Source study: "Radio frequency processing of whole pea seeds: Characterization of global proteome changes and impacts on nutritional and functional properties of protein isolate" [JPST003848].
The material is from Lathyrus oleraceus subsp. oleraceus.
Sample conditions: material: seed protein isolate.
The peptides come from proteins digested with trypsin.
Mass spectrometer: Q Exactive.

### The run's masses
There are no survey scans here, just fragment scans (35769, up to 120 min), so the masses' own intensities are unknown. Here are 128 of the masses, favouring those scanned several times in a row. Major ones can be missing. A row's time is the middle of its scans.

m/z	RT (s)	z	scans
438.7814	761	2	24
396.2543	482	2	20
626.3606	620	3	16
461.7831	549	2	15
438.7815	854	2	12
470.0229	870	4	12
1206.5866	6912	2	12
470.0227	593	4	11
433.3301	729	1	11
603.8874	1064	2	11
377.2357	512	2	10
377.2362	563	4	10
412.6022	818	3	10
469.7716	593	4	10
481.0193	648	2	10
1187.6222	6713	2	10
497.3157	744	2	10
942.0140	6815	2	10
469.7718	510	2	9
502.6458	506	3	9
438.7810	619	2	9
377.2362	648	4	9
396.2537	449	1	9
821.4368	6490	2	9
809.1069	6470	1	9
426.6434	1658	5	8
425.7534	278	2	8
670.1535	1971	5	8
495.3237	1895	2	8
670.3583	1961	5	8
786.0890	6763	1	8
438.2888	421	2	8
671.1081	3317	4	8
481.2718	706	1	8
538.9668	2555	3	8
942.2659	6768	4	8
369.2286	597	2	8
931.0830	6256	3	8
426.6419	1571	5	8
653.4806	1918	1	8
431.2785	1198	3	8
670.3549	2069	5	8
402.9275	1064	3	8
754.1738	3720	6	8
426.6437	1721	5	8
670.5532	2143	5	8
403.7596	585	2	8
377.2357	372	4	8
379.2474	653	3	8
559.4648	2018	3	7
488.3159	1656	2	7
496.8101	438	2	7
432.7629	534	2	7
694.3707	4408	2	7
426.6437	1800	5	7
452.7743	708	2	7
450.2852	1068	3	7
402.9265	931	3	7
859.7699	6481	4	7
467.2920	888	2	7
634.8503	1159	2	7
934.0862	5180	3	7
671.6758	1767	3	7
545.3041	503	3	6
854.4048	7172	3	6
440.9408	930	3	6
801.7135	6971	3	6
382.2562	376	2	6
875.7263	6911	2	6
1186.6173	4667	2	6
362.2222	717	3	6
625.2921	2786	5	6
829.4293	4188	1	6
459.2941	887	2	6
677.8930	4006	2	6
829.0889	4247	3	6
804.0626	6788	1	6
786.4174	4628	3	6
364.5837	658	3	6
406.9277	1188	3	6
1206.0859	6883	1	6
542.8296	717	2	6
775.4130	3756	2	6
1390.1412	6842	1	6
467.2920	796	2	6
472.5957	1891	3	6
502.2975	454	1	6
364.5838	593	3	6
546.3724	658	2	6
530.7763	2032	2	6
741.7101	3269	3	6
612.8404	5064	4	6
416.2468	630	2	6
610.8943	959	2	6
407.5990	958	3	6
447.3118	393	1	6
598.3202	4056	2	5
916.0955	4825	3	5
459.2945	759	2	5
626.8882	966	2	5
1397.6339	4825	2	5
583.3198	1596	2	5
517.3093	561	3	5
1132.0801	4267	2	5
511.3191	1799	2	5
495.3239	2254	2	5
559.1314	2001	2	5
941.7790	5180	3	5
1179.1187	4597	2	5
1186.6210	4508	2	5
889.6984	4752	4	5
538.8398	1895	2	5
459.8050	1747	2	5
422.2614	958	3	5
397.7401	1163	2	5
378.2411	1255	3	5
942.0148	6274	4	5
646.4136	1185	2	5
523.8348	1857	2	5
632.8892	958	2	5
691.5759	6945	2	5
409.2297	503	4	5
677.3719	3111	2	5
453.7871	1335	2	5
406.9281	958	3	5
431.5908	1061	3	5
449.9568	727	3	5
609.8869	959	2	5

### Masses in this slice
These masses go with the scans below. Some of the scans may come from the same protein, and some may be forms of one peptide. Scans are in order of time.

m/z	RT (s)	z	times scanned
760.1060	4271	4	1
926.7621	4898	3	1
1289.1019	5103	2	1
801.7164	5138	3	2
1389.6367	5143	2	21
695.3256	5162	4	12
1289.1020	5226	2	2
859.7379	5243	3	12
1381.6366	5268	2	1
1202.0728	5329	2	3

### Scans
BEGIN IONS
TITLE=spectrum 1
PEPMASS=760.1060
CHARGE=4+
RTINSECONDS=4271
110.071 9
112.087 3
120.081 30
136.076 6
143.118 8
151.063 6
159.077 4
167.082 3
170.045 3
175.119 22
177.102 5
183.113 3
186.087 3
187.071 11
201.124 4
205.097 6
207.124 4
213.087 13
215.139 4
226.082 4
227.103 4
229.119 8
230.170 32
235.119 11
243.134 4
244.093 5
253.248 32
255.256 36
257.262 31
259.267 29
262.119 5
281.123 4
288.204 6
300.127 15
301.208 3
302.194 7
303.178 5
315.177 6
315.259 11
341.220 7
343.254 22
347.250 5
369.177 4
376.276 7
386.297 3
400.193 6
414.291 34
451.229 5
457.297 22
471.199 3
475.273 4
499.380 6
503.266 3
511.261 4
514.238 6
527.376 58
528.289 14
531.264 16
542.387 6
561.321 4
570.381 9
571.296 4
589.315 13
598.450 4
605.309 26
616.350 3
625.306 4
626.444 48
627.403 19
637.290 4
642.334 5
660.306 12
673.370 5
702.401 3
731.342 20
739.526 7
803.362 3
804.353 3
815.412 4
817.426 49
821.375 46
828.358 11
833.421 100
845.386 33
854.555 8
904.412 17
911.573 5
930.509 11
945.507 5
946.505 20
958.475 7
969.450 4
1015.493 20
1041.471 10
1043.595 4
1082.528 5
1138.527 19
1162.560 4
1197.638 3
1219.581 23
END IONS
ID: [+229.1629]-IALVIDGEGELEM[+15.9949]AC[+45.9877]PHM[+15.9949]PSSSSNSR, 90%
Matched peaks: y1 +R at 175.119, y6 at 637.290, y8 +PS at 821.375, b1 +[+229.1629]-I at 343.254, b2 +A at 414.291, b3 +L at 527.376, b4 +V at 626.444, b5 +I at 739.526, b6 +D at 854.555, b7 +G at 911.573, y8-H2O at 803.362, y8-NH3 at 804.353, y9-CH4SO at 904.412, y10-CH4SO at 1041.471, y11-CH4SO at 1138.527, a1 at 315.259, a2 at 386.297, a3 at 499.380, a4 at 598.450, internal GEG-H2O at 226.082, internal GEG at 244.093, imm. H at 110.071, imm. R-NH3 at 112.087, whole tag at 230.170

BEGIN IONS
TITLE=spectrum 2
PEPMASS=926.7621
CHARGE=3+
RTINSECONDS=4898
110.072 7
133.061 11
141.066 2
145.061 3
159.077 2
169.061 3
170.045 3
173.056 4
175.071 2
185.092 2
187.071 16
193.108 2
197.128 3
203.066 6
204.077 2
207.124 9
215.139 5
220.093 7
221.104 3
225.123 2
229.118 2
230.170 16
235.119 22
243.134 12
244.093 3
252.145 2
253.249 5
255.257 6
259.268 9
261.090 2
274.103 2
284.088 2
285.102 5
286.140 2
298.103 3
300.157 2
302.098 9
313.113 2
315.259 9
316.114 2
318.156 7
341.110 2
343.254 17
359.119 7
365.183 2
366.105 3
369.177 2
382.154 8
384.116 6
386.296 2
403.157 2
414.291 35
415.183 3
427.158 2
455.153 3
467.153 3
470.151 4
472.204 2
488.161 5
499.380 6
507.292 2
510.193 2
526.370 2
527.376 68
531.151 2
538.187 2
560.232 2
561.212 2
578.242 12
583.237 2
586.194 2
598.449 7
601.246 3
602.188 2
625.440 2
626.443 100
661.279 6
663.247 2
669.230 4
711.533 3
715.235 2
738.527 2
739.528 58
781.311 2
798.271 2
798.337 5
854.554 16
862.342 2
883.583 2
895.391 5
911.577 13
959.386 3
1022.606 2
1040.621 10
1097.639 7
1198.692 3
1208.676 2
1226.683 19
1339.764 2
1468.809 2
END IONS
Relative to scan 1, this peptide measures about 259.13 Da lighter. The peaks in common include scan 1's b1, b2, b3, b4, b5, b6 and b7.
ID: [+229.1629]-IALVIDGEGELEMAC[+45.9877]PHM[+15.9949]PSSSSN, 50%; else [+229.1629]-IALVIDGEGELEMAC[+45.9877]PH[+15.9949]MPSSSSN, 25%; else [+229.1629]-IALVIDGEGELEM[+15.9949]AC[+45.9877]PHMPSSSSN, 10%; else something unlisted, 15%
Matched peaks (first sequence): y1 +N at 133.061, y2 +S at 220.093, y6 at 578.242, y8 +HM[+15.9949] at 862.342, y9 +P at 959.386, b1 +[+229.1629]-I at 343.254, b2 +A at 414.291, b3 +L at 527.376, b4 +V at 626.443, b5 +I at 739.528, b6 +D at 854.554, b7 +G at 911.577, b8 +E at 1040.621, b9 +G at 1097.639, b10 +E at 1226.683, b11 +L at 1339.764, b12 +E at 1468.809, y2-NH3 at 203.066, y6-H2O at 560.232, y6-NH3 at 561.212, y7-CH4SO at 661.279, y8-CH4SO at 798.337, y9-CH4SO at 895.391, b8-H2O at 1022.606, b10-H2O at 1208.676, a1 at 315.259, a2 at 386.296, a3 at 499.380, a4 at 598.449, a5 at 711.533, a7 at 883.583, a10 at 1198.692, internal DG-CO at 145.061, internal GE-CO at 159.077, internal GE-H2O at 169.061, internal DG at 173.056, internal SS at 175.071, internal PS at 185.092, internal GE at 187.071, internal PH-CO at 207.124, internal EL-CO at 215.139, internal EL-H2O at 225.123, internal ID at 229.118, internal PH at 235.119, internal EL at 243.134, internal GEG at 244.093, internal EM at 261.090, internal DGE-H2O at 284.088, internal HM[+15.9949] at 285.102, internal IDG at 286.140, internal EGE-H2O at 298.103, internal GEL at 300.157, internal DGE at 302.098, internal EGE at 316.114, internal DGEG at 359.119, internal PHM[+15.9949] at 382.154, internal C[+45.9877]PH at 384.116, internal IDGE at 415.183, internal AC[+45.9877]PH at 455.153, internal C[+45.9877]PHM[+15.9949] at 531.151, imm. H at 110.072, whole tag at 230.170

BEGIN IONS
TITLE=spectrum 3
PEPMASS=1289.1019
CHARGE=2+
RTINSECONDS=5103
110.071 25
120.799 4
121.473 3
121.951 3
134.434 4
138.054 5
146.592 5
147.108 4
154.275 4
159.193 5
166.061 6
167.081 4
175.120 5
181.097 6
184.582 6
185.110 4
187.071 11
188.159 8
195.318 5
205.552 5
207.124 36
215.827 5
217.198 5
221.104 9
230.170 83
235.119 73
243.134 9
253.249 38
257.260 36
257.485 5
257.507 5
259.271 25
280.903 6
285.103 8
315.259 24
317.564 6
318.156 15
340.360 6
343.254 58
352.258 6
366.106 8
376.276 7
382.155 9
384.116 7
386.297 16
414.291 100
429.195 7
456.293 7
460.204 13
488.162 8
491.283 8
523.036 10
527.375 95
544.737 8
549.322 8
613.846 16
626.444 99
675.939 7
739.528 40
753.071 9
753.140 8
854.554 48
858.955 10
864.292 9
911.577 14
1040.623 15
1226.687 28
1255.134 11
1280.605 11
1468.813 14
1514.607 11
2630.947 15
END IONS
Compared with scan 1, the neutral mass is about 460.21 Da lighter. Shared peaks include scan 1's b1, b2, b3, b4, b5, b6 and b7.
ID: [+229.1629]-IALVIDGEGELEM[+15.9949]AC[+45.9877]PHMPSSS, 55%; else [+229.1629]-IALVIDGEGELEMAC[+45.9877]PHM[+15.9949]PSSS, 30%; else something unlisted, 15%
Matched peaks (first sequence): b1 +[+229.1629]-I at 343.254, b2 +A at 414.291, b3 +L at 527.375, b4 +V at 626.444, b5 +I at 739.528, b6 +D at 854.554, b7 +G at 911.577, b8 +E at 1040.623, b10 +GE at 1226.687, b12 +LE at 1468.813, a1 at 315.259, a2 at 386.297, internal GE at 187.071, internal PH-CO at 207.124, internal PH at 235.119, internal EL at 243.134, internal C[+45.9877]PH at 384.116, internal EGEL at 429.195, imm. H at 110.071, whole tag at 230.170

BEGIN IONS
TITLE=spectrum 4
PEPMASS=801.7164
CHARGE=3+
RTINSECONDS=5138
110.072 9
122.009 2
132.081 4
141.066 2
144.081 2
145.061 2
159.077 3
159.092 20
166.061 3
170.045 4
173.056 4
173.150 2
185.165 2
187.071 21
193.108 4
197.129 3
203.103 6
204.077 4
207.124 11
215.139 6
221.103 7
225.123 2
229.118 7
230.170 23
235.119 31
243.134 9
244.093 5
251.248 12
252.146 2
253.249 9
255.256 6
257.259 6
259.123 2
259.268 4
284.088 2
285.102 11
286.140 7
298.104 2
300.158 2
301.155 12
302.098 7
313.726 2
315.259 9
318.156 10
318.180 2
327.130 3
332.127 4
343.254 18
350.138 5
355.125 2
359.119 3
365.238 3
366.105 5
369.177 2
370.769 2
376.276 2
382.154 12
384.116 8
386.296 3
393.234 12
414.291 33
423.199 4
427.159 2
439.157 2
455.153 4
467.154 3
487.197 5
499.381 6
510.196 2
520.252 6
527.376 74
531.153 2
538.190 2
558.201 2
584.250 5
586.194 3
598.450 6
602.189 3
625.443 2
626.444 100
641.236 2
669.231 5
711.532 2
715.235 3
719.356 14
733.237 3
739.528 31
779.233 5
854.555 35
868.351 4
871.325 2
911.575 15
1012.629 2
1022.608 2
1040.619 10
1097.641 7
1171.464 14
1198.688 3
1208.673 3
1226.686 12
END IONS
Relative to scan 1, this peptide measures about 634.27 Da lighter. Shared peaks include scan 1's b1, b2, b3, b4, b5, b6 and b7.
ID: [+229.1629]-IALVIDGEGELEMAC[+45.9877]PHM[+15.9949]PS, 90%
Matched peaks: y2 +PS at 203.103, y3 +M[+15.9949] at 350.138, y4 +H at 487.197, y5 +P at 584.250, b1 +[+229.1629]-I at 343.254, b2 +A at 414.291, b3 +L at 527.376, b4 +V at 626.444, b5 +I at 739.528, b6 +D at 854.555, b7 +G at 911.575, b8 +E at 1040.619, b9 +G at 1097.641, b10 +E at 1226.686, y3-CH4SO at 286.140, y3-H2O at 332.127, y4-CH4SO at 423.199, y5-CH4SO at 520.252, y6-H2O at 715.235, y8-CH4SO at 871.325, b8-H2O at 1022.608, b10-H2O at 1208.673, a1 at 315.259, a2 at 386.296, a3 at 499.381, a4 at 598.450, a5 at 711.532, a8 at 1012.629, a10 at 1198.688, internal DG-CO at 145.061, internal GE-CO at 159.077, internal DG at 173.056, internal GE at 187.071, internal PH-CO at 207.124, internal EL-CO at 215.139, internal EL-H2O at 225.123, internal ID at 229.118, internal PH at 235.119, internal EL at 243.134, internal GEG at 244.093, internal DGE-H2O at 284.088, internal HM[+15.9949] at 285.102, internal GEL at 300.158, internal DGE at 302.098, internal DGEG at 359.119, internal PHM[+15.9949] at 382.154, internal C[+45.9877]PH at 384.116, internal AC[+45.9877]PH at 455.153, internal C[+45.9877]PHM[+15.9949] at 531.153, imm. H at 110.072, whole tag at 230.170

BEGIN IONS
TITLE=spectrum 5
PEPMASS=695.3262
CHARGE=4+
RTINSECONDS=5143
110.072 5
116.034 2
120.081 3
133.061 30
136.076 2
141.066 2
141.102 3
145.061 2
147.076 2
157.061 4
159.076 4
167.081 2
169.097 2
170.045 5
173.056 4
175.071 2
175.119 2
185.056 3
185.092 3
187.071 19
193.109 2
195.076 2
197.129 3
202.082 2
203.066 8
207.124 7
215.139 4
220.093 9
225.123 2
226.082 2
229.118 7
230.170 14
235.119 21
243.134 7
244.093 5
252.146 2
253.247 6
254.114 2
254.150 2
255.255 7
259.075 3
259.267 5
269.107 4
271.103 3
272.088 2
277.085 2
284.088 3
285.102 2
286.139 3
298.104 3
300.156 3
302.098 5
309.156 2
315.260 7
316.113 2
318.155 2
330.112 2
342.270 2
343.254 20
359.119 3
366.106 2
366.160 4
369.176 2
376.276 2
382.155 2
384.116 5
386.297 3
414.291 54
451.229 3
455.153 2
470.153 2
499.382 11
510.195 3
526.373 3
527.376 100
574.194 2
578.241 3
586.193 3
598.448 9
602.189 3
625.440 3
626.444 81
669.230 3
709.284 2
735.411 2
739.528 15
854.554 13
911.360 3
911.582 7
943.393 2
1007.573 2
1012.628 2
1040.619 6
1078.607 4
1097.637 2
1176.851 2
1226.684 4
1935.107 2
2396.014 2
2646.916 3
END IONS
Against scan 1, the neutral mass is about 259.12 Da lighter. The peaks in common include scan 1's b1, b2, b3, b4, b5, b6 and b7.
ID: [+229.1629]-IALVIDGEGELEM[+15.9949]AC[+45.9877]PHMPSSSSN, 90%
Matched peaks: y1 +N at 133.061, y2 +S at 220.093, y6 at 578.241, y7 +M at 709.284, y9 +PH at 943.393, b1 +[+229.1629]-I at 343.254, b2 +A at 414.291, b3 +L at 527.376, b4 +V at 626.444, b5 +I at 739.528, b6 +D at 854.554, b7 +G at 911.582, b8 +E at 1040.619, b9 +G at 1097.637, b10 +E at 1226.684, y1-NH3 at 116.034, y2-H2O at 202.082, y2-NH3 at 203.066, a1 at 315.260, a2 at 386.297, a3 at 499.382, a4 at 598.448, a8 at 1012.628, internal DG-CO at 145.061, internal SS-CO at 147.076, internal SS-H2O at 157.061, internal GE-CO at 159.076, internal PS-H2O at 167.081, internal DG at 173.056, internal SS at 175.071, internal PS at 185.092, internal GE at 187.071, internal PH-CO at 207.124, internal EL-CO at 215.139, internal EL-H2O at 225.123, internal GEG-H2O at 226.082, internal ID at 229.118, internal PH at 235.119, internal EL at 243.134, internal GEG at 244.093, internal EM[+15.9949]-H2O at 259.075, internal HM at 269.107, internal EM[+15.9949] at 277.085, internal DGE-H2O at 284.088, internal IDG at 286.139, internal EGE-H2O at 298.104, internal GEL at 300.156, internal DGE at 302.098, internal EGE at 316.113, internal DGEG at 359.119, internal PHM at 366.160, internal C[+45.9877]PH at 384.116, internal AC[+45.9877]PH at 455.153, imm. H at 110.072, whole tag at 230.170

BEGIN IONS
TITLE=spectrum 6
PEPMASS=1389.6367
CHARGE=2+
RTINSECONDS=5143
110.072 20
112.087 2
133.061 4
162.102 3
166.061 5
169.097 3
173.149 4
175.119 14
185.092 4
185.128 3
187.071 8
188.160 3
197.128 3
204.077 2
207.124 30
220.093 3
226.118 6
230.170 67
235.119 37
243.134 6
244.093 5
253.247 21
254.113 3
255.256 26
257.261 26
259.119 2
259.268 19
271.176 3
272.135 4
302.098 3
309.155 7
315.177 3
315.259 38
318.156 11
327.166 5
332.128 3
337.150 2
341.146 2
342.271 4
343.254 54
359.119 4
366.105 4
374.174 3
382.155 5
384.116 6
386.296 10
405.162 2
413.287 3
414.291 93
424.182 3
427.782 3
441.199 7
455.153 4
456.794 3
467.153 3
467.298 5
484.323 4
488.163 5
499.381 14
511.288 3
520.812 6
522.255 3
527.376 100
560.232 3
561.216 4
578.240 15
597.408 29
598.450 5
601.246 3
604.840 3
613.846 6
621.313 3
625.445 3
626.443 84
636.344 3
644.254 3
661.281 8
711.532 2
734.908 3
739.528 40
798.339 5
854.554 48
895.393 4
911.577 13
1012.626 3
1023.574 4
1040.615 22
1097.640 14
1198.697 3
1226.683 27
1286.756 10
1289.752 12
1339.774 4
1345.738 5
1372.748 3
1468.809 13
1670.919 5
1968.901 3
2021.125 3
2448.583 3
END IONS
Same neutral mass as scan 5, at another charge and at about the same time. Shared peaks include that scan's b6, b7, b8, b9, b10, y1, y2 and y6.
ID: [+229.1629]-IALVIDGEGELEM[+15.9949]AC[+45.9877]PHMPSSSSN, 80%; else [+229.1629]-IALVIDGEGELEMAC[+45.9877]PHM[+15.9949]PSSSSN, 5%; else something unlisted, 15%
Matched peaks (first sequence): y1 +N at 133.061, y2 +S at 220.093, y6 at 578.240, b1 +[+229.1629]-I at 343.254, b2 +A at 414.291, b3 +L at 527.376, b4 +V at 626.443, b5 +I at 739.528, b6 +D at 854.554, b7 +G at 911.577, b8 +E at 1040.615, b9 +G at 1097.640, b10 +E at 1226.683, b11 +L at 1339.774, b12 +E at 1468.809, y6-H2O at 560.232, y6-NH3 at 561.216, a1 at 315.259, a2 at 386.296, a3 at 499.381, a4 at 598.450, a5 at 711.532, a8 at 1012.626, internal PS at 185.092, internal AL at 185.128, internal GE at 187.071, internal PH-CO at 207.124, internal PH at 235.119, internal EL at 243.134, internal GEG at 244.093, internal DGE at 302.098, internal DGEG at 359.119, internal C[+45.9877]PH at 384.116, internal AC[+45.9877]PH at 455.153, imm. H at 110.072, whole tag at 230.170

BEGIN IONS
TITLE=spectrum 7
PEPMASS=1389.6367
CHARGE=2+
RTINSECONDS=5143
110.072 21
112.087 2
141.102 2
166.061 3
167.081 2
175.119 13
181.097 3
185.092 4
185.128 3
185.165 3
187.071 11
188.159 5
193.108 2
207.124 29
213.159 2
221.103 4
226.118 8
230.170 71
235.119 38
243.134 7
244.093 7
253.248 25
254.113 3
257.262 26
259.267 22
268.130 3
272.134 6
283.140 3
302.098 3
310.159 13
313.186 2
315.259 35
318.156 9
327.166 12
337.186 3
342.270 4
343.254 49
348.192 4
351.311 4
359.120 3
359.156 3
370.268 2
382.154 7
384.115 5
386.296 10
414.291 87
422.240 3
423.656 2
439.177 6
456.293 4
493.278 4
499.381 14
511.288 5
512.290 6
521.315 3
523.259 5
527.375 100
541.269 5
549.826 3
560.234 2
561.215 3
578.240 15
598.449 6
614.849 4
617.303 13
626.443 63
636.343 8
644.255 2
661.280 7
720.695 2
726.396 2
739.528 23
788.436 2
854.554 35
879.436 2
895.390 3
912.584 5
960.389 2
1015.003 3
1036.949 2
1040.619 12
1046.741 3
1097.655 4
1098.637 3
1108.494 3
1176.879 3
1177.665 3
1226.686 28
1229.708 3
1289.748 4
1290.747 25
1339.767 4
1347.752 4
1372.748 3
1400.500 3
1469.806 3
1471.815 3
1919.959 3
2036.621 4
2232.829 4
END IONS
Same neutral mass as scan 5, in a different charge state and at about the same time. Shared peaks include that scan's b2, b3, b4, b5, b6, b8, b10 and y6.
ID: [+229.1629]-IALVIDGEGELEM[+15.9949]AC[+45.9877]PHMPSSSSN, 85%; else something unlisted, 15%
Matched peaks: y6 at 578.240, b1 +[+229.1629]-I at 343.254, b2 +A at 414.291, b3 +L at 527.375, b4 +V at 626.443, b5 +I at 739.528, b6 +D at 854.554, b8 +GE at 1040.619, b10 +GE at 1226.686, b11 +L at 1339.767, y6-H2O at 560.234, y6-NH3 at 561.215, a1 at 315.259, a2 at 386.296, a3 at 499.381, a4 at 598.449, internal PS-H2O at 167.081, internal PS at 185.092, internal AL at 185.128, internal LV-CO at 185.165, internal GE at 187.071, internal PH-CO at 207.124, internal LV at 213.159, internal PH at 235.119, internal EL at 243.134, internal GEG at 244.093, internal DGE at 302.098, internal DGEG at 359.120, internal PSSS at 359.156, internal C[+45.9877]PH at 384.115, imm. H at 110.072, whole tag at 230.170

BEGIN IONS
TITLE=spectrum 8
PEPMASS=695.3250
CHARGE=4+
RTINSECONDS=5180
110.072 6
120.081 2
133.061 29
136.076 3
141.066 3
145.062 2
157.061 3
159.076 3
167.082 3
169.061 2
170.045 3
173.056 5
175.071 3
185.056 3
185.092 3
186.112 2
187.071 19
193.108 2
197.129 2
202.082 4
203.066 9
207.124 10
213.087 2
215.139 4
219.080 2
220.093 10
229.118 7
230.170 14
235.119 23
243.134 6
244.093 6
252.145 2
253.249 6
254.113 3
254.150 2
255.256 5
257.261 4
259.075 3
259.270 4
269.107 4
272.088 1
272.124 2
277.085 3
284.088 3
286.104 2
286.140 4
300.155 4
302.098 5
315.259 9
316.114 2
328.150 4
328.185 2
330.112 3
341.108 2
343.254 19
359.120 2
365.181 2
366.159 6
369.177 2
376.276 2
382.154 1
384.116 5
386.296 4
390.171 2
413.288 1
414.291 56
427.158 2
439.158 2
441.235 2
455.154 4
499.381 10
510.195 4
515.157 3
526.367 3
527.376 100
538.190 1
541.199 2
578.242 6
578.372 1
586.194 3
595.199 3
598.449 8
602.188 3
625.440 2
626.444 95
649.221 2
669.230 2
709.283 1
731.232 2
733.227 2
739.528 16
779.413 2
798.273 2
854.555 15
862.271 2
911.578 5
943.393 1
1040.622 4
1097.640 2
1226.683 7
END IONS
Same precursor as scan 5. Shared peaks include scan 5's b8, b9, b10, y1, y2, y6, y7 and y9.
ID: [+229.1629]-IALVIDGEGELEM[+15.9949]AC[+45.9877]PHMPSSSSN, 85%; else something unlisted, 15%
Matched peaks: y1 +N at 133.061, y2 +S at 220.093, y6 at 578.242, y7 +M at 709.283, y9 +PH at 943.393, b1 +[+229.1629]-I at 343.254, b2 +A at 414.291, b3 +L at 527.376, b4 +V at 626.444, b5 +I at 739.528, b6 +D at 854.555, b7 +G at 911.578, b8 +E at 1040.622, b9 +G at 1097.640, b10 +E at 1226.683, y2-H2O at 202.082, y2-NH3 at 203.066, y10-NH3 2+ at 538.190, a1 at 315.259, a2 at 386.296, a3 at 499.381, a4 at 598.449, internal DG-CO at 145.062, internal SS-H2O at 157.061, internal GE-CO at 159.076, internal PS-H2O at 167.082, internal GE-H2O at 169.061, internal DG at 173.056, internal SS at 175.071, internal PS at 185.092, internal GE at 187.071, internal PH-CO at 207.124, internal EL-CO at 215.139, internal M[+15.9949]A at 219.080, internal ID at 229.118, internal PH at 235.119, internal EL at 243.134, internal GEG at 244.093, internal PSS-H2O at 254.113, internal EM[+15.9949]-H2O at 259.075, internal HM at 269.107, internal PSS at 272.124, internal EM[+15.9949] at 277.085, internal DGE-H2O at 284.088, internal IDG at 286.140, internal GEL at 300.155, internal DGE at 302.098, internal EGE at 316.114, internal VID at 328.185, internal DGEG at 359.120, internal PHM at 366.159, internal C[+45.9877]PH at 384.116, internal LEM[+15.9949] at 390.171, internal AC[+45.9877]PH at 455.154, internal C[+45.9877]PHM at 515.157, imm. H at 110.072, whole tag at 230.170

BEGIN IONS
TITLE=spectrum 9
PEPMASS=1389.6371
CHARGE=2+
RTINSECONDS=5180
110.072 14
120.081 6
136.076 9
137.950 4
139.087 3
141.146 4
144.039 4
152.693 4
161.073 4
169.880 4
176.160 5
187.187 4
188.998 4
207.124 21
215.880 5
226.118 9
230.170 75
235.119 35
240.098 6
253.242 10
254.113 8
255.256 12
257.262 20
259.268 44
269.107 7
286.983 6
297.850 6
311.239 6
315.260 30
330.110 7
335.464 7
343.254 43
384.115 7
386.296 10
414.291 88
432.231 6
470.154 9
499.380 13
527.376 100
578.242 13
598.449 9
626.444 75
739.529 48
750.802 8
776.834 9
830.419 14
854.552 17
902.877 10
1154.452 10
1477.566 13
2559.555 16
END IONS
Same precursor as scan 7. Recurring here: scan 7's b1, b2, b3, b4, b5, b6 and y6.
ID: [+229.1629]-IALVIDGEGELEM[+15.9949]AC[+45.9877]PHMPSSSSN, 60%; else [+229.1629]-IALVIDGEGELEMAC[+45.9877]PHM[+15.9949]PSSSSN, 20%; else something unlisted, 20%
Matched peaks (first sequence): y6 at 578.242, b1 +[+229.1629]-I at 343.254, b2 +A at 414.291, b3 +L at 527.376, b4 +V at 626.444, b5 +I at 739.529, b6 +D at 854.552, a1 at 315.260, a2 at 386.296, a3 at 499.380, a4 at 598.449, internal PH-CO at 207.124, internal PH at 235.119, internal HM at 269.107, internal C[+45.9877]PH at 384.115, imm. H at 110.072, whole tag at 230.170

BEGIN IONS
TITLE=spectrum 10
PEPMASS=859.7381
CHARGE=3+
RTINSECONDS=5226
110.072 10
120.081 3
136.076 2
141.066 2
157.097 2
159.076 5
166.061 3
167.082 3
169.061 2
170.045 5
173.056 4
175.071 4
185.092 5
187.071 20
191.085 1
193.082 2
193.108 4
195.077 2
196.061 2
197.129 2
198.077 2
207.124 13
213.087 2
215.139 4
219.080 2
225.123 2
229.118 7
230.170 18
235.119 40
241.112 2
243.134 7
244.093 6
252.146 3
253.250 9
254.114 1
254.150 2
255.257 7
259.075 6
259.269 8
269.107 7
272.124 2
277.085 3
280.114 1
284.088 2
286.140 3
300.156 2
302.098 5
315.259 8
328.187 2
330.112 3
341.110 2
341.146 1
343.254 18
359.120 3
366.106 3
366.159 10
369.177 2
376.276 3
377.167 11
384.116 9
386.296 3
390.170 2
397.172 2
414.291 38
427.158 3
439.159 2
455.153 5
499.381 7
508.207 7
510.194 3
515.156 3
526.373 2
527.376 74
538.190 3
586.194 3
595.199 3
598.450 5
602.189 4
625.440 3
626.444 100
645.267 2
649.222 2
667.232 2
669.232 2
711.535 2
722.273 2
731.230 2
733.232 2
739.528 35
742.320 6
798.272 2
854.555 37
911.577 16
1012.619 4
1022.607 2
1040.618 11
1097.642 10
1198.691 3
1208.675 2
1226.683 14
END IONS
Against scan 4, the neutral mass is about 174.07 Da heavier. The peaks in common include that scan's b3, b4, b5, b6, b7, b8, b9 and b10. Moved by the same mass: that scan's y2 to 377.167 (y4 here).
ID: [+229.1629]-IALVIDGEGELEM[+15.9949]AC[+45.9877]PHMPSSS, 90%
Matched peaks: y2 +SS at 193.082, y3 +S at 280.114, y4 +P at 377.167, y5 +M at 508.207, y6 +H at 645.267, y7 +P at 742.320, b1 +[+229.1629]-I at 343.254, b2 +A at 414.291, b3 +L at 527.376, b4 +V at 626.444, b5 +I at 739.528, b6 +D at 854.555, b7 +G at 911.577, b8 +E at 1040.618, b9 +G at 1097.642, b10 +E at 1226.683, y2-H2O at 175.071, b8-H2O at 1022.607, b10-H2O at 1208.675, a1 at 315.259, a2 at 386.296, a3 at 499.381, a4 at 598.450, a5 at 711.535, a8 at 1012.619, a10 at 1198.691, internal PS-CO at 157.097, internal GE-CO at 159.076, internal PS-H2O at 167.082, internal GE-H2O at 169.061, internal DG at 173.056, internal PS at 185.092, internal GE at 187.071, internal M[+15.9949]A-CO at 191.085, internal PH-CO at 207.124, internal EL-CO at 215.139, internal M[+15.9949]A at 219.080, internal EL-H2O at 225.123, internal ID at 229.118, internal PH at 235.119, internal HM-CO at 241.112, internal EL at 243.134, internal GEG at 244.093, internal PSS-H2O at 254.114, internal EM[+15.9949]-H2O at 259.075, internal HM at 269.107, internal PSS at 272.124, internal EM[+15.9949] at 277.085, internal DGE-H2O at 284.088, internal IDG at 286.140, internal GEL at 300.156, internal DGE at 302.098, internal VID at 328.187, internal DGEG at 359.120, internal PHM at 366.159, internal C[+45.9877]PH at 384.116, internal LEM[+15.9949] at 390.170, internal AC[+45.9877]PH at 455.153, internal C[+45.9877]PHM at 515.156, imm. H at 110.072, whole tag at 230.170

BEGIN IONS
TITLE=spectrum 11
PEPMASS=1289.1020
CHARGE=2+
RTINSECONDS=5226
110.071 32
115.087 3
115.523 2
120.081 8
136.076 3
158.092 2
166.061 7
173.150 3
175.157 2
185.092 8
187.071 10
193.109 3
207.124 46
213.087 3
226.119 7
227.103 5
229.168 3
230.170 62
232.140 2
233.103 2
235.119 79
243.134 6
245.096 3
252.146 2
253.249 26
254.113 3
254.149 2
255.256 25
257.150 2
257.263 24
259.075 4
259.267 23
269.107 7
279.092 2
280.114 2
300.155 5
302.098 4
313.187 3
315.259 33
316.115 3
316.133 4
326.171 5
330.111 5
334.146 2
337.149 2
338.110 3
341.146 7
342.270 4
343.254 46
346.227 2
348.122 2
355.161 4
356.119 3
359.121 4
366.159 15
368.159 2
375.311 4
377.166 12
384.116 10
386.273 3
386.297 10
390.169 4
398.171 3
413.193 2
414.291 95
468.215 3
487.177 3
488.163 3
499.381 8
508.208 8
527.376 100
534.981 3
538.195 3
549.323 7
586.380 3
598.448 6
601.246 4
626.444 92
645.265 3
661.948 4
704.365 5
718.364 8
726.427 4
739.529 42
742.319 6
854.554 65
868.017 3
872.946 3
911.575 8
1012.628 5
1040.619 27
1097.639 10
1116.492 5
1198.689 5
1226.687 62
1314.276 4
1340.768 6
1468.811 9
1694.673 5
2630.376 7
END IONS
Same neutral mass as scan 10, at another charge and at about the same time. Shared peaks include scan 10's b8, b9, b10, y3, y4, y5, y6 and y7.
ID: [+229.1629]-IALVIDGEGELEM[+15.9949]AC[+45.9877]PHMPSSS, 90%
Matched peaks: y3 +SSS at 280.114, y4 +P at 377.166, y5 +M at 508.208, y6 +H at 645.265, y7 +P at 742.319, b1 +[+229.1629]-I at 343.254, b2 +A at 414.291, b3 +L at 527.376, b4 +V at 626.444, b5 +I at 739.529, b6 +D at 854.554, b7 +G at 911.575, b8 +E at 1040.619, b9 +G at 1097.639, b10 +E at 1226.687, b12 +LE at 1468.811, a1 at 315.259, a2 at 386.297, a3 at 499.381, a4 at 598.448, a8 at 1012.628, a10 at 1198.689, internal PS at 185.092, internal GE at 187.071, internal PH-CO at 207.124, internal PH at 235.119, internal EL at 243.134, internal HM at 269.107, internal GEL at 300.155, internal DGE at 302.098, internal EGE at 316.115, internal MPS at 316.133, internal EM[+15.9949]A-H2O at 330.111, internal EM[+15.9949]A at 348.122, internal DGEG at 359.121, internal PHM at 366.159, internal C[+45.9877]PH at 384.116, internal LEM[+15.9949] at 390.169, imm. H at 110.071, whole tag at 230.170

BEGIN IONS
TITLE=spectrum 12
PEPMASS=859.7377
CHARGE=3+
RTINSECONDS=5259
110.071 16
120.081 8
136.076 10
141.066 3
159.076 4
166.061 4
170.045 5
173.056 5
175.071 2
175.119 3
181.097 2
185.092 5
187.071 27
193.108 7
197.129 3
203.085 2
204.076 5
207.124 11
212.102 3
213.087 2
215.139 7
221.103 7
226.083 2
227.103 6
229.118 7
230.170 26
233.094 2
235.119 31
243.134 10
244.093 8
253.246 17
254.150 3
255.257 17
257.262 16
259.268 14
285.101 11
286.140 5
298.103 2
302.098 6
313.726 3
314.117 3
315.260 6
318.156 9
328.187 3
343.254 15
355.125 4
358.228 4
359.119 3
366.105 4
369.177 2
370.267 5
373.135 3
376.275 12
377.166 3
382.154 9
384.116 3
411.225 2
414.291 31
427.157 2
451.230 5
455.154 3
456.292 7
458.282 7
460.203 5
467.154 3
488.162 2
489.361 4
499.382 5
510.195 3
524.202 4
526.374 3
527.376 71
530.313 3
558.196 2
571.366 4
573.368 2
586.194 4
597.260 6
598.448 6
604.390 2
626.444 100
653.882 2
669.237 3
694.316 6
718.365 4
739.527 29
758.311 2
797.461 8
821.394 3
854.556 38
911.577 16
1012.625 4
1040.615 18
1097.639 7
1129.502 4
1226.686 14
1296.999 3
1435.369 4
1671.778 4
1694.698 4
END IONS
Same precursor as scan 10. A modification may sit on another residue here, which would move the fragments between the two sites. Recurring here: that scan's b4, b5, b6, b7, b8, b9, b10 and y4.
ID: [+229.1629]-IALVIDGEGELEMAC[+45.9877]PHM[+15.9949]PSSS, 85%; else something unlisted, 15%
Matched peaks: y4 at 377.166, y5 +M[+15.9949] at 524.202, y7 +PH at 758.311, b1 +[+229.1629]-I at 343.254, b2 +A at 414.291, b3 +L at 527.376, b4 +V at 626.444, b5 +I at 739.527, b6 +D at 854.556, b7 +G at 911.577, b8 +E at 1040.615, b9 +G at 1097.639, b10 +E at 1226.686, y2-H2O at 175.071, y5-CH4SO at 460.203, y6-CH4SO at 597.260, y7-CH4SO at 694.316, a1 at 315.260, a3 at 499.382, a4 at 598.448, a8 at 1012.625, internal GE-CO at 159.076, internal DG at 173.056, internal PS at 185.092, internal GE at 187.071, internal MA at 203.085, internal PH-CO at 207.124, internal EL-CO at 215.139, internal GEG-H2O at 226.083, internal ID at 229.118, internal PH at 235.119, internal EL at 243.134, internal GEG at 244.093, internal HM[+15.9949] at 285.101, internal IDG at 286.140, internal DGE at 302.098, internal VID at 328.187, internal DGEG at 359.119, internal GEGE at 373.135, internal PHM[+15.9949] at 382.154, internal C[+45.9877]PH at 384.116, internal AC[+45.9877]PH at 455.154, imm. H at 110.071, whole tag at 230.170

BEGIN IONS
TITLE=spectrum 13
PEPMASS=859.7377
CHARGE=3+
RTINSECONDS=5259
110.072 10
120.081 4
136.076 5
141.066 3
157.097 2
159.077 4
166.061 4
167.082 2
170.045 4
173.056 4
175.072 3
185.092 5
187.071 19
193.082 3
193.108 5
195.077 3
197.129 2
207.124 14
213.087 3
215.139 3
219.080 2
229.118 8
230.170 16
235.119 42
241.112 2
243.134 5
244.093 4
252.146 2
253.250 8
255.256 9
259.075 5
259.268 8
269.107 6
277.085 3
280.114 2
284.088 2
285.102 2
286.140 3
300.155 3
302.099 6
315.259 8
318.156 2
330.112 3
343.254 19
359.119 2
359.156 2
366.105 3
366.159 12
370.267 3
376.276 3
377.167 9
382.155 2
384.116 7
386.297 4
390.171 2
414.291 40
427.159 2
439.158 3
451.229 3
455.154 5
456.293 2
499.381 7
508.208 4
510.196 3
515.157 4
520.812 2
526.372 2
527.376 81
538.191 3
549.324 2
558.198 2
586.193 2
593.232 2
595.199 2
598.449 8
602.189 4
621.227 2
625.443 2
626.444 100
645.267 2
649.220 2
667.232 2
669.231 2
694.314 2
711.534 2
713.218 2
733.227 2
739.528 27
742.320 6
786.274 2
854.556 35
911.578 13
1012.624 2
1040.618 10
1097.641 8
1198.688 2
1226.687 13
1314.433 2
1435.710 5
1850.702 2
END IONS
Same precursor as scan 12 and at about the same time. A modification may sit on another residue here, which would move the fragments between the two sites. Recurring here: that scan's b4, b5, b6, b7, b8, b9, b10 and y4.
ID: [+229.1629]-IALVIDGEGELEM[+15.9949]AC[+45.9877]PHMPSSS, 90%
Matched peaks: y2 +SS at 193.082, y3 +S at 280.114, y4 +P at 377.167, y5 +M at 508.208, y6 +H at 645.267, y7 +P at 742.320, b1 +[+229.1629]-I at 343.254, b2 +A at 414.291, b3 +L at 527.376, b4 +V at 626.444, b5 +I at 739.528, b6 +D at 854.556, b7 +G at 911.578, b8 +E at 1040.618, b9 +G at 1097.641, b10 +E at 1226.687, y2-H2O at 175.072, y4-H2O at 359.156, a1 at 315.259, a2 at 386.297, a3 at 499.381, a4 at 598.449, a5 at 711.534, a8 at 1012.624, a10 at 1198.688, internal PS-CO at 157.097, internal GE-CO at 159.077, internal PS-H2O at 167.082, internal DG at 173.056, internal PS at 185.092, internal GE at 187.071, internal PH-CO at 207.124, internal EL-CO at 215.139, internal M[+15.9949]A at 219.080, internal ID at 229.118, internal PH at 235.119, internal HM-CO at 241.112, internal EL at 243.134, internal GEG at 244.093, internal EM[+15.9949]-H2O at 259.075, internal HM at 269.107, internal EM[+15.9949] at 277.085, internal DGE-H2O at 284.088, internal IDG at 286.140, internal GEL at 300.155, internal DGE at 302.099, internal DGEG at 359.119, internal PHM at 366.159, internal C[+45.9877]PH at 384.116, internal LEM[+15.9949] at 390.171, internal AC[+45.9877]PH at 455.154, internal C[+45.9877]PHM at 515.157, imm. H at 110.072, whole tag at 230.170

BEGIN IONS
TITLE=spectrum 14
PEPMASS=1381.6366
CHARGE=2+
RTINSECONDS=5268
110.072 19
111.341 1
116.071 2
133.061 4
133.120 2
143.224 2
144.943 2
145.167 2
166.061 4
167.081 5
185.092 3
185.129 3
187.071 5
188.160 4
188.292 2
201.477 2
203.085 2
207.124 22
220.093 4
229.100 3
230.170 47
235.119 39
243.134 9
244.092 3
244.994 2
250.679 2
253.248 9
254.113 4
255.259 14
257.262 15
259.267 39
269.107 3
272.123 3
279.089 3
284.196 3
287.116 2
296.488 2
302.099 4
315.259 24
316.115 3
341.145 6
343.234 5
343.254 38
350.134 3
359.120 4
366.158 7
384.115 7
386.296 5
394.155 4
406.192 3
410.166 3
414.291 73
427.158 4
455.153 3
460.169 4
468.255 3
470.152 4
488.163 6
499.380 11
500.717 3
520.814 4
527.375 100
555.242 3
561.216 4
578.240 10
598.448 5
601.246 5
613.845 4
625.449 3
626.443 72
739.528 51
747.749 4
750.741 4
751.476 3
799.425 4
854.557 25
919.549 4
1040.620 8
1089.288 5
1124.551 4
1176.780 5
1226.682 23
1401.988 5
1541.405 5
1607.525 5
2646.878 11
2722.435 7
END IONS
Compared with scan 7, the neutral mass is about 16.00 Da lighter. The peaks in common include that scan's b2, b3, b4, b5, b6, b8, b10 and y6.
ID: [+229.1629]-IALVIDGEGELEMAC[+45.9877]PHMPSSSSN, 90%
Matched peaks: y1 +N at 133.061, y2 +S at 220.093, y4 +SS at 394.155, y6 +PS at 578.240, b1 +[+229.1629]-I at 343.254, b2 +A at 414.291, b3 +L at 527.375, b4 +V at 626.443, b5 +I at 739.528, b6 +D at 854.557, b8 +GE at 1040.620, b10 +GE at 1226.682, y6-NH3 at 561.216, a1 at 315.259, a2 at 386.296, a3 at 499.380, a4 at 598.448, internal PS-H2O at 167.081, internal PS at 185.092, internal AL at 185.129, internal GE at 187.071, internal MA at 203.085, internal PH-CO at 207.124, internal MP at 229.100, internal PH at 235.119, internal EL at 243.134, internal GEG at 244.092, internal PSS-H2O at 254.113, internal HM at 269.107, internal PSS at 272.123, internal ALV at 284.196, internal DGE at 302.099, internal EGE at 316.115, internal DGEG at 359.120, internal PHM at 366.158, internal C[+45.9877]PH at 384.115, internal AC[+45.9877]PH at 455.153, imm. H at 110.072, whole tag at 230.170

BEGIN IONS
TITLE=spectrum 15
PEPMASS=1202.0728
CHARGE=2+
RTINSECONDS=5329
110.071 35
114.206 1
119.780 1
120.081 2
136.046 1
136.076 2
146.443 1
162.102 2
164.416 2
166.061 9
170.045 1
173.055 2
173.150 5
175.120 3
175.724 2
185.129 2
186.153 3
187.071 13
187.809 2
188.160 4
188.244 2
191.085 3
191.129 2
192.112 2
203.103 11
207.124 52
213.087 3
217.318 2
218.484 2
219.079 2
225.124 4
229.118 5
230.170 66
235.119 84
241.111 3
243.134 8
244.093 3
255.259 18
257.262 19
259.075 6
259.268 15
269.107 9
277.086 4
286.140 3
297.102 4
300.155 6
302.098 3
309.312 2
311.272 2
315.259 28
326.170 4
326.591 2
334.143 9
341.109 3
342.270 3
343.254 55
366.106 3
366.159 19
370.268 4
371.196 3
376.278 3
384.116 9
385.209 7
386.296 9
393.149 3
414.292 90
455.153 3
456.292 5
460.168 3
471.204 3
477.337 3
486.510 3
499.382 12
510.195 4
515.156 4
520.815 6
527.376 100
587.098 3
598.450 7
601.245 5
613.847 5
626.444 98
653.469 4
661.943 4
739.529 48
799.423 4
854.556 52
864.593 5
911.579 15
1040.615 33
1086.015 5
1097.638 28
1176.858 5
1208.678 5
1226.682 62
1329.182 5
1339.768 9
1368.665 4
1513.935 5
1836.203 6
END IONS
Same neutral mass as scan 4, in a different charge state, but 3 min later. A modification may sit on another residue here, which would move the fragments between the two sites. Recurring here: that scan's b4, b5, b6, b7, b8, b9, b10 and y2.
ID: [+229.1629]-IALVIDGEGELEM[+15.9949]AC[+45.9877]PHMPS, 85%; else something unlisted, 15%
Matched peaks: y2 +PS at 203.103, y3 +M at 334.143, y4 +H at 471.204, b1 +[+229.1629]-I at 343.254, b2 +A at 414.292, b3 +L at 527.376, b4 +V at 626.444, b5 +I at 739.529, b6 +D at 854.556, b7 +G at 911.579, b8 +E at 1040.615, b9 +G at 1097.638, b10 +E at 1226.682, b11 +L at 1339.768, b10-H2O at 1208.678, a1 at 315.259, a2 at 386.296, a3 at 499.382, a4 at 598.450, internal DG at 173.055, internal AL at 185.129, internal GE at 187.071, internal M[+15.9949]A-CO at 191.085, internal PH-CO at 207.124, internal M[+15.9949]A at 219.079, internal EL-H2O at 225.124, internal ID at 229.118, internal PH at 235.119, internal HM-CO at 241.111, internal EL at 243.134, internal GEG at 244.093, internal EM[+15.9949]-H2O at 259.075, internal HM at 269.107, internal EM[+15.9949] at 277.086, internal IDG at 286.140, internal GEL at 300.155, internal DGE at 302.098, internal PHM at 366.159, internal C[+45.9877]PH at 384.116, internal VIDG at 385.209, internal AC[+45.9877]PH at 455.153, internal C[+45.9877]PHM at 515.156, imm. H at 110.071, whole tag at 230.170

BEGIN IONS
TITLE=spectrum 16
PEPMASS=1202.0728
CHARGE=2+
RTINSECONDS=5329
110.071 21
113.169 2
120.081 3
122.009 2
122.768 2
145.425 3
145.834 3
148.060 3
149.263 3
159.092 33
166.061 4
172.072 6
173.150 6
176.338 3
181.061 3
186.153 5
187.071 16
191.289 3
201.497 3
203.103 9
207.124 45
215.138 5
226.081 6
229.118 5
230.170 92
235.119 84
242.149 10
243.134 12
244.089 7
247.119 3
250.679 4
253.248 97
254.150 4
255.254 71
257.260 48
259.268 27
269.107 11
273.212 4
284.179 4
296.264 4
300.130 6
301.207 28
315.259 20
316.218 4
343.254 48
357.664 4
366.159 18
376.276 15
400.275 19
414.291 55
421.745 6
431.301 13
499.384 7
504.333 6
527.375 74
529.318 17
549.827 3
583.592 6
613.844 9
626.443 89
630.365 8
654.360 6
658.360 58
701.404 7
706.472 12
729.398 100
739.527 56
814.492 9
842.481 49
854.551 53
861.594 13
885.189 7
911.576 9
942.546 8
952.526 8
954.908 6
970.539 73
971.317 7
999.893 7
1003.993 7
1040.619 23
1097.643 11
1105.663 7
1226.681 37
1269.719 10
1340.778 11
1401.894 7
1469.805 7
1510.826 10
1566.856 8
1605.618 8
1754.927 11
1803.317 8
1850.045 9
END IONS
Same precursor as scan 15 and at about the same time. Shared peaks include scan 15's b4, b5, b6, b7, b8, b9, b10 and y2.
ID: [+229.1629]-IALVIDGEGELEM[+15.9949]AC[+45.9877]PHMPS, 60%; else [+229.1629]-IALVIDGEGELEMAC[+45.9877]PHM[+15.9949]PS, 20%; else something unlisted, 20%
Matched peaks (first sequence): y2 +PS at 203.103, b1 +[+229.1629]-I at 343.254, b2 +A at 414.291, b3 +L at 527.375, b4 +V at 626.443, b5 +I at 739.527, b6 +D at 854.551, b7 +G at 911.576, b8 +E at 1040.619, b9 +G at 1097.643, b10 +E at 1226.681, a1 at 315.259, a3 at 499.384, internal PHM at 366.159, imm. H at 110.071, whole tag at 230.170

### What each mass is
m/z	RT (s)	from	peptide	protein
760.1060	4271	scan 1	[+229.1629]-IALVIDGEGELEM[+15.9949]AC[+45.9877]PHM[+15.9949]PSSSSNSR	p54
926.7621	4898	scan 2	[+229.1629]-IALVIDGEGELEMAC[+45.9877]PHM[+15.9949]PSSSSN (site uncertain)	p54
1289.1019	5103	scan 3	[+229.1629]-IALVIDGEGELEM[+15.9949]AC[+45.9877]PHMPSSS (site uncertain)	p54
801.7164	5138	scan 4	[+229.1629]-IALVIDGEGELEMAC[+45.9877]PHM[+15.9949]PS	p54
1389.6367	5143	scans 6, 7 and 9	[+229.1629]-IALVIDGEGELEM[+15.9949]AC[+45.9877]PHMPSSSSN	p54
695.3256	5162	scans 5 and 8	[+229.1629]-IALVIDGEGELEM[+15.9949]AC[+45.9877]PHMPSSSSN	p54
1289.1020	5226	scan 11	[+229.1629]-IALVIDGEGELEM[+15.9949]AC[+45.9877]PHMPSSS	p54
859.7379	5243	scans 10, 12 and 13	[+229.1629]-IALVIDGEGELEM[+15.9949]AC[+45.9877]PHMPSSS	p54
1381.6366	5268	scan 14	[+229.1629]-IALVIDGEGELEMAC[+45.9877]PHMPSSSSN	p54
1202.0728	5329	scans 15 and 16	[+229.1629]-IALVIDGEGELEM[+15.9949]AC[+45.9877]PHMPS	p54

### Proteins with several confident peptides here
- Scans 1, 2, 3, 4, 5, 6, 7, 8, 10, 11, 12, 13, 14 and 15: 4 peptides of p54 protein (p54, O49927). These scans cover residues 348-373 of its 483 residues. Scans 9 and 16 may belong here too.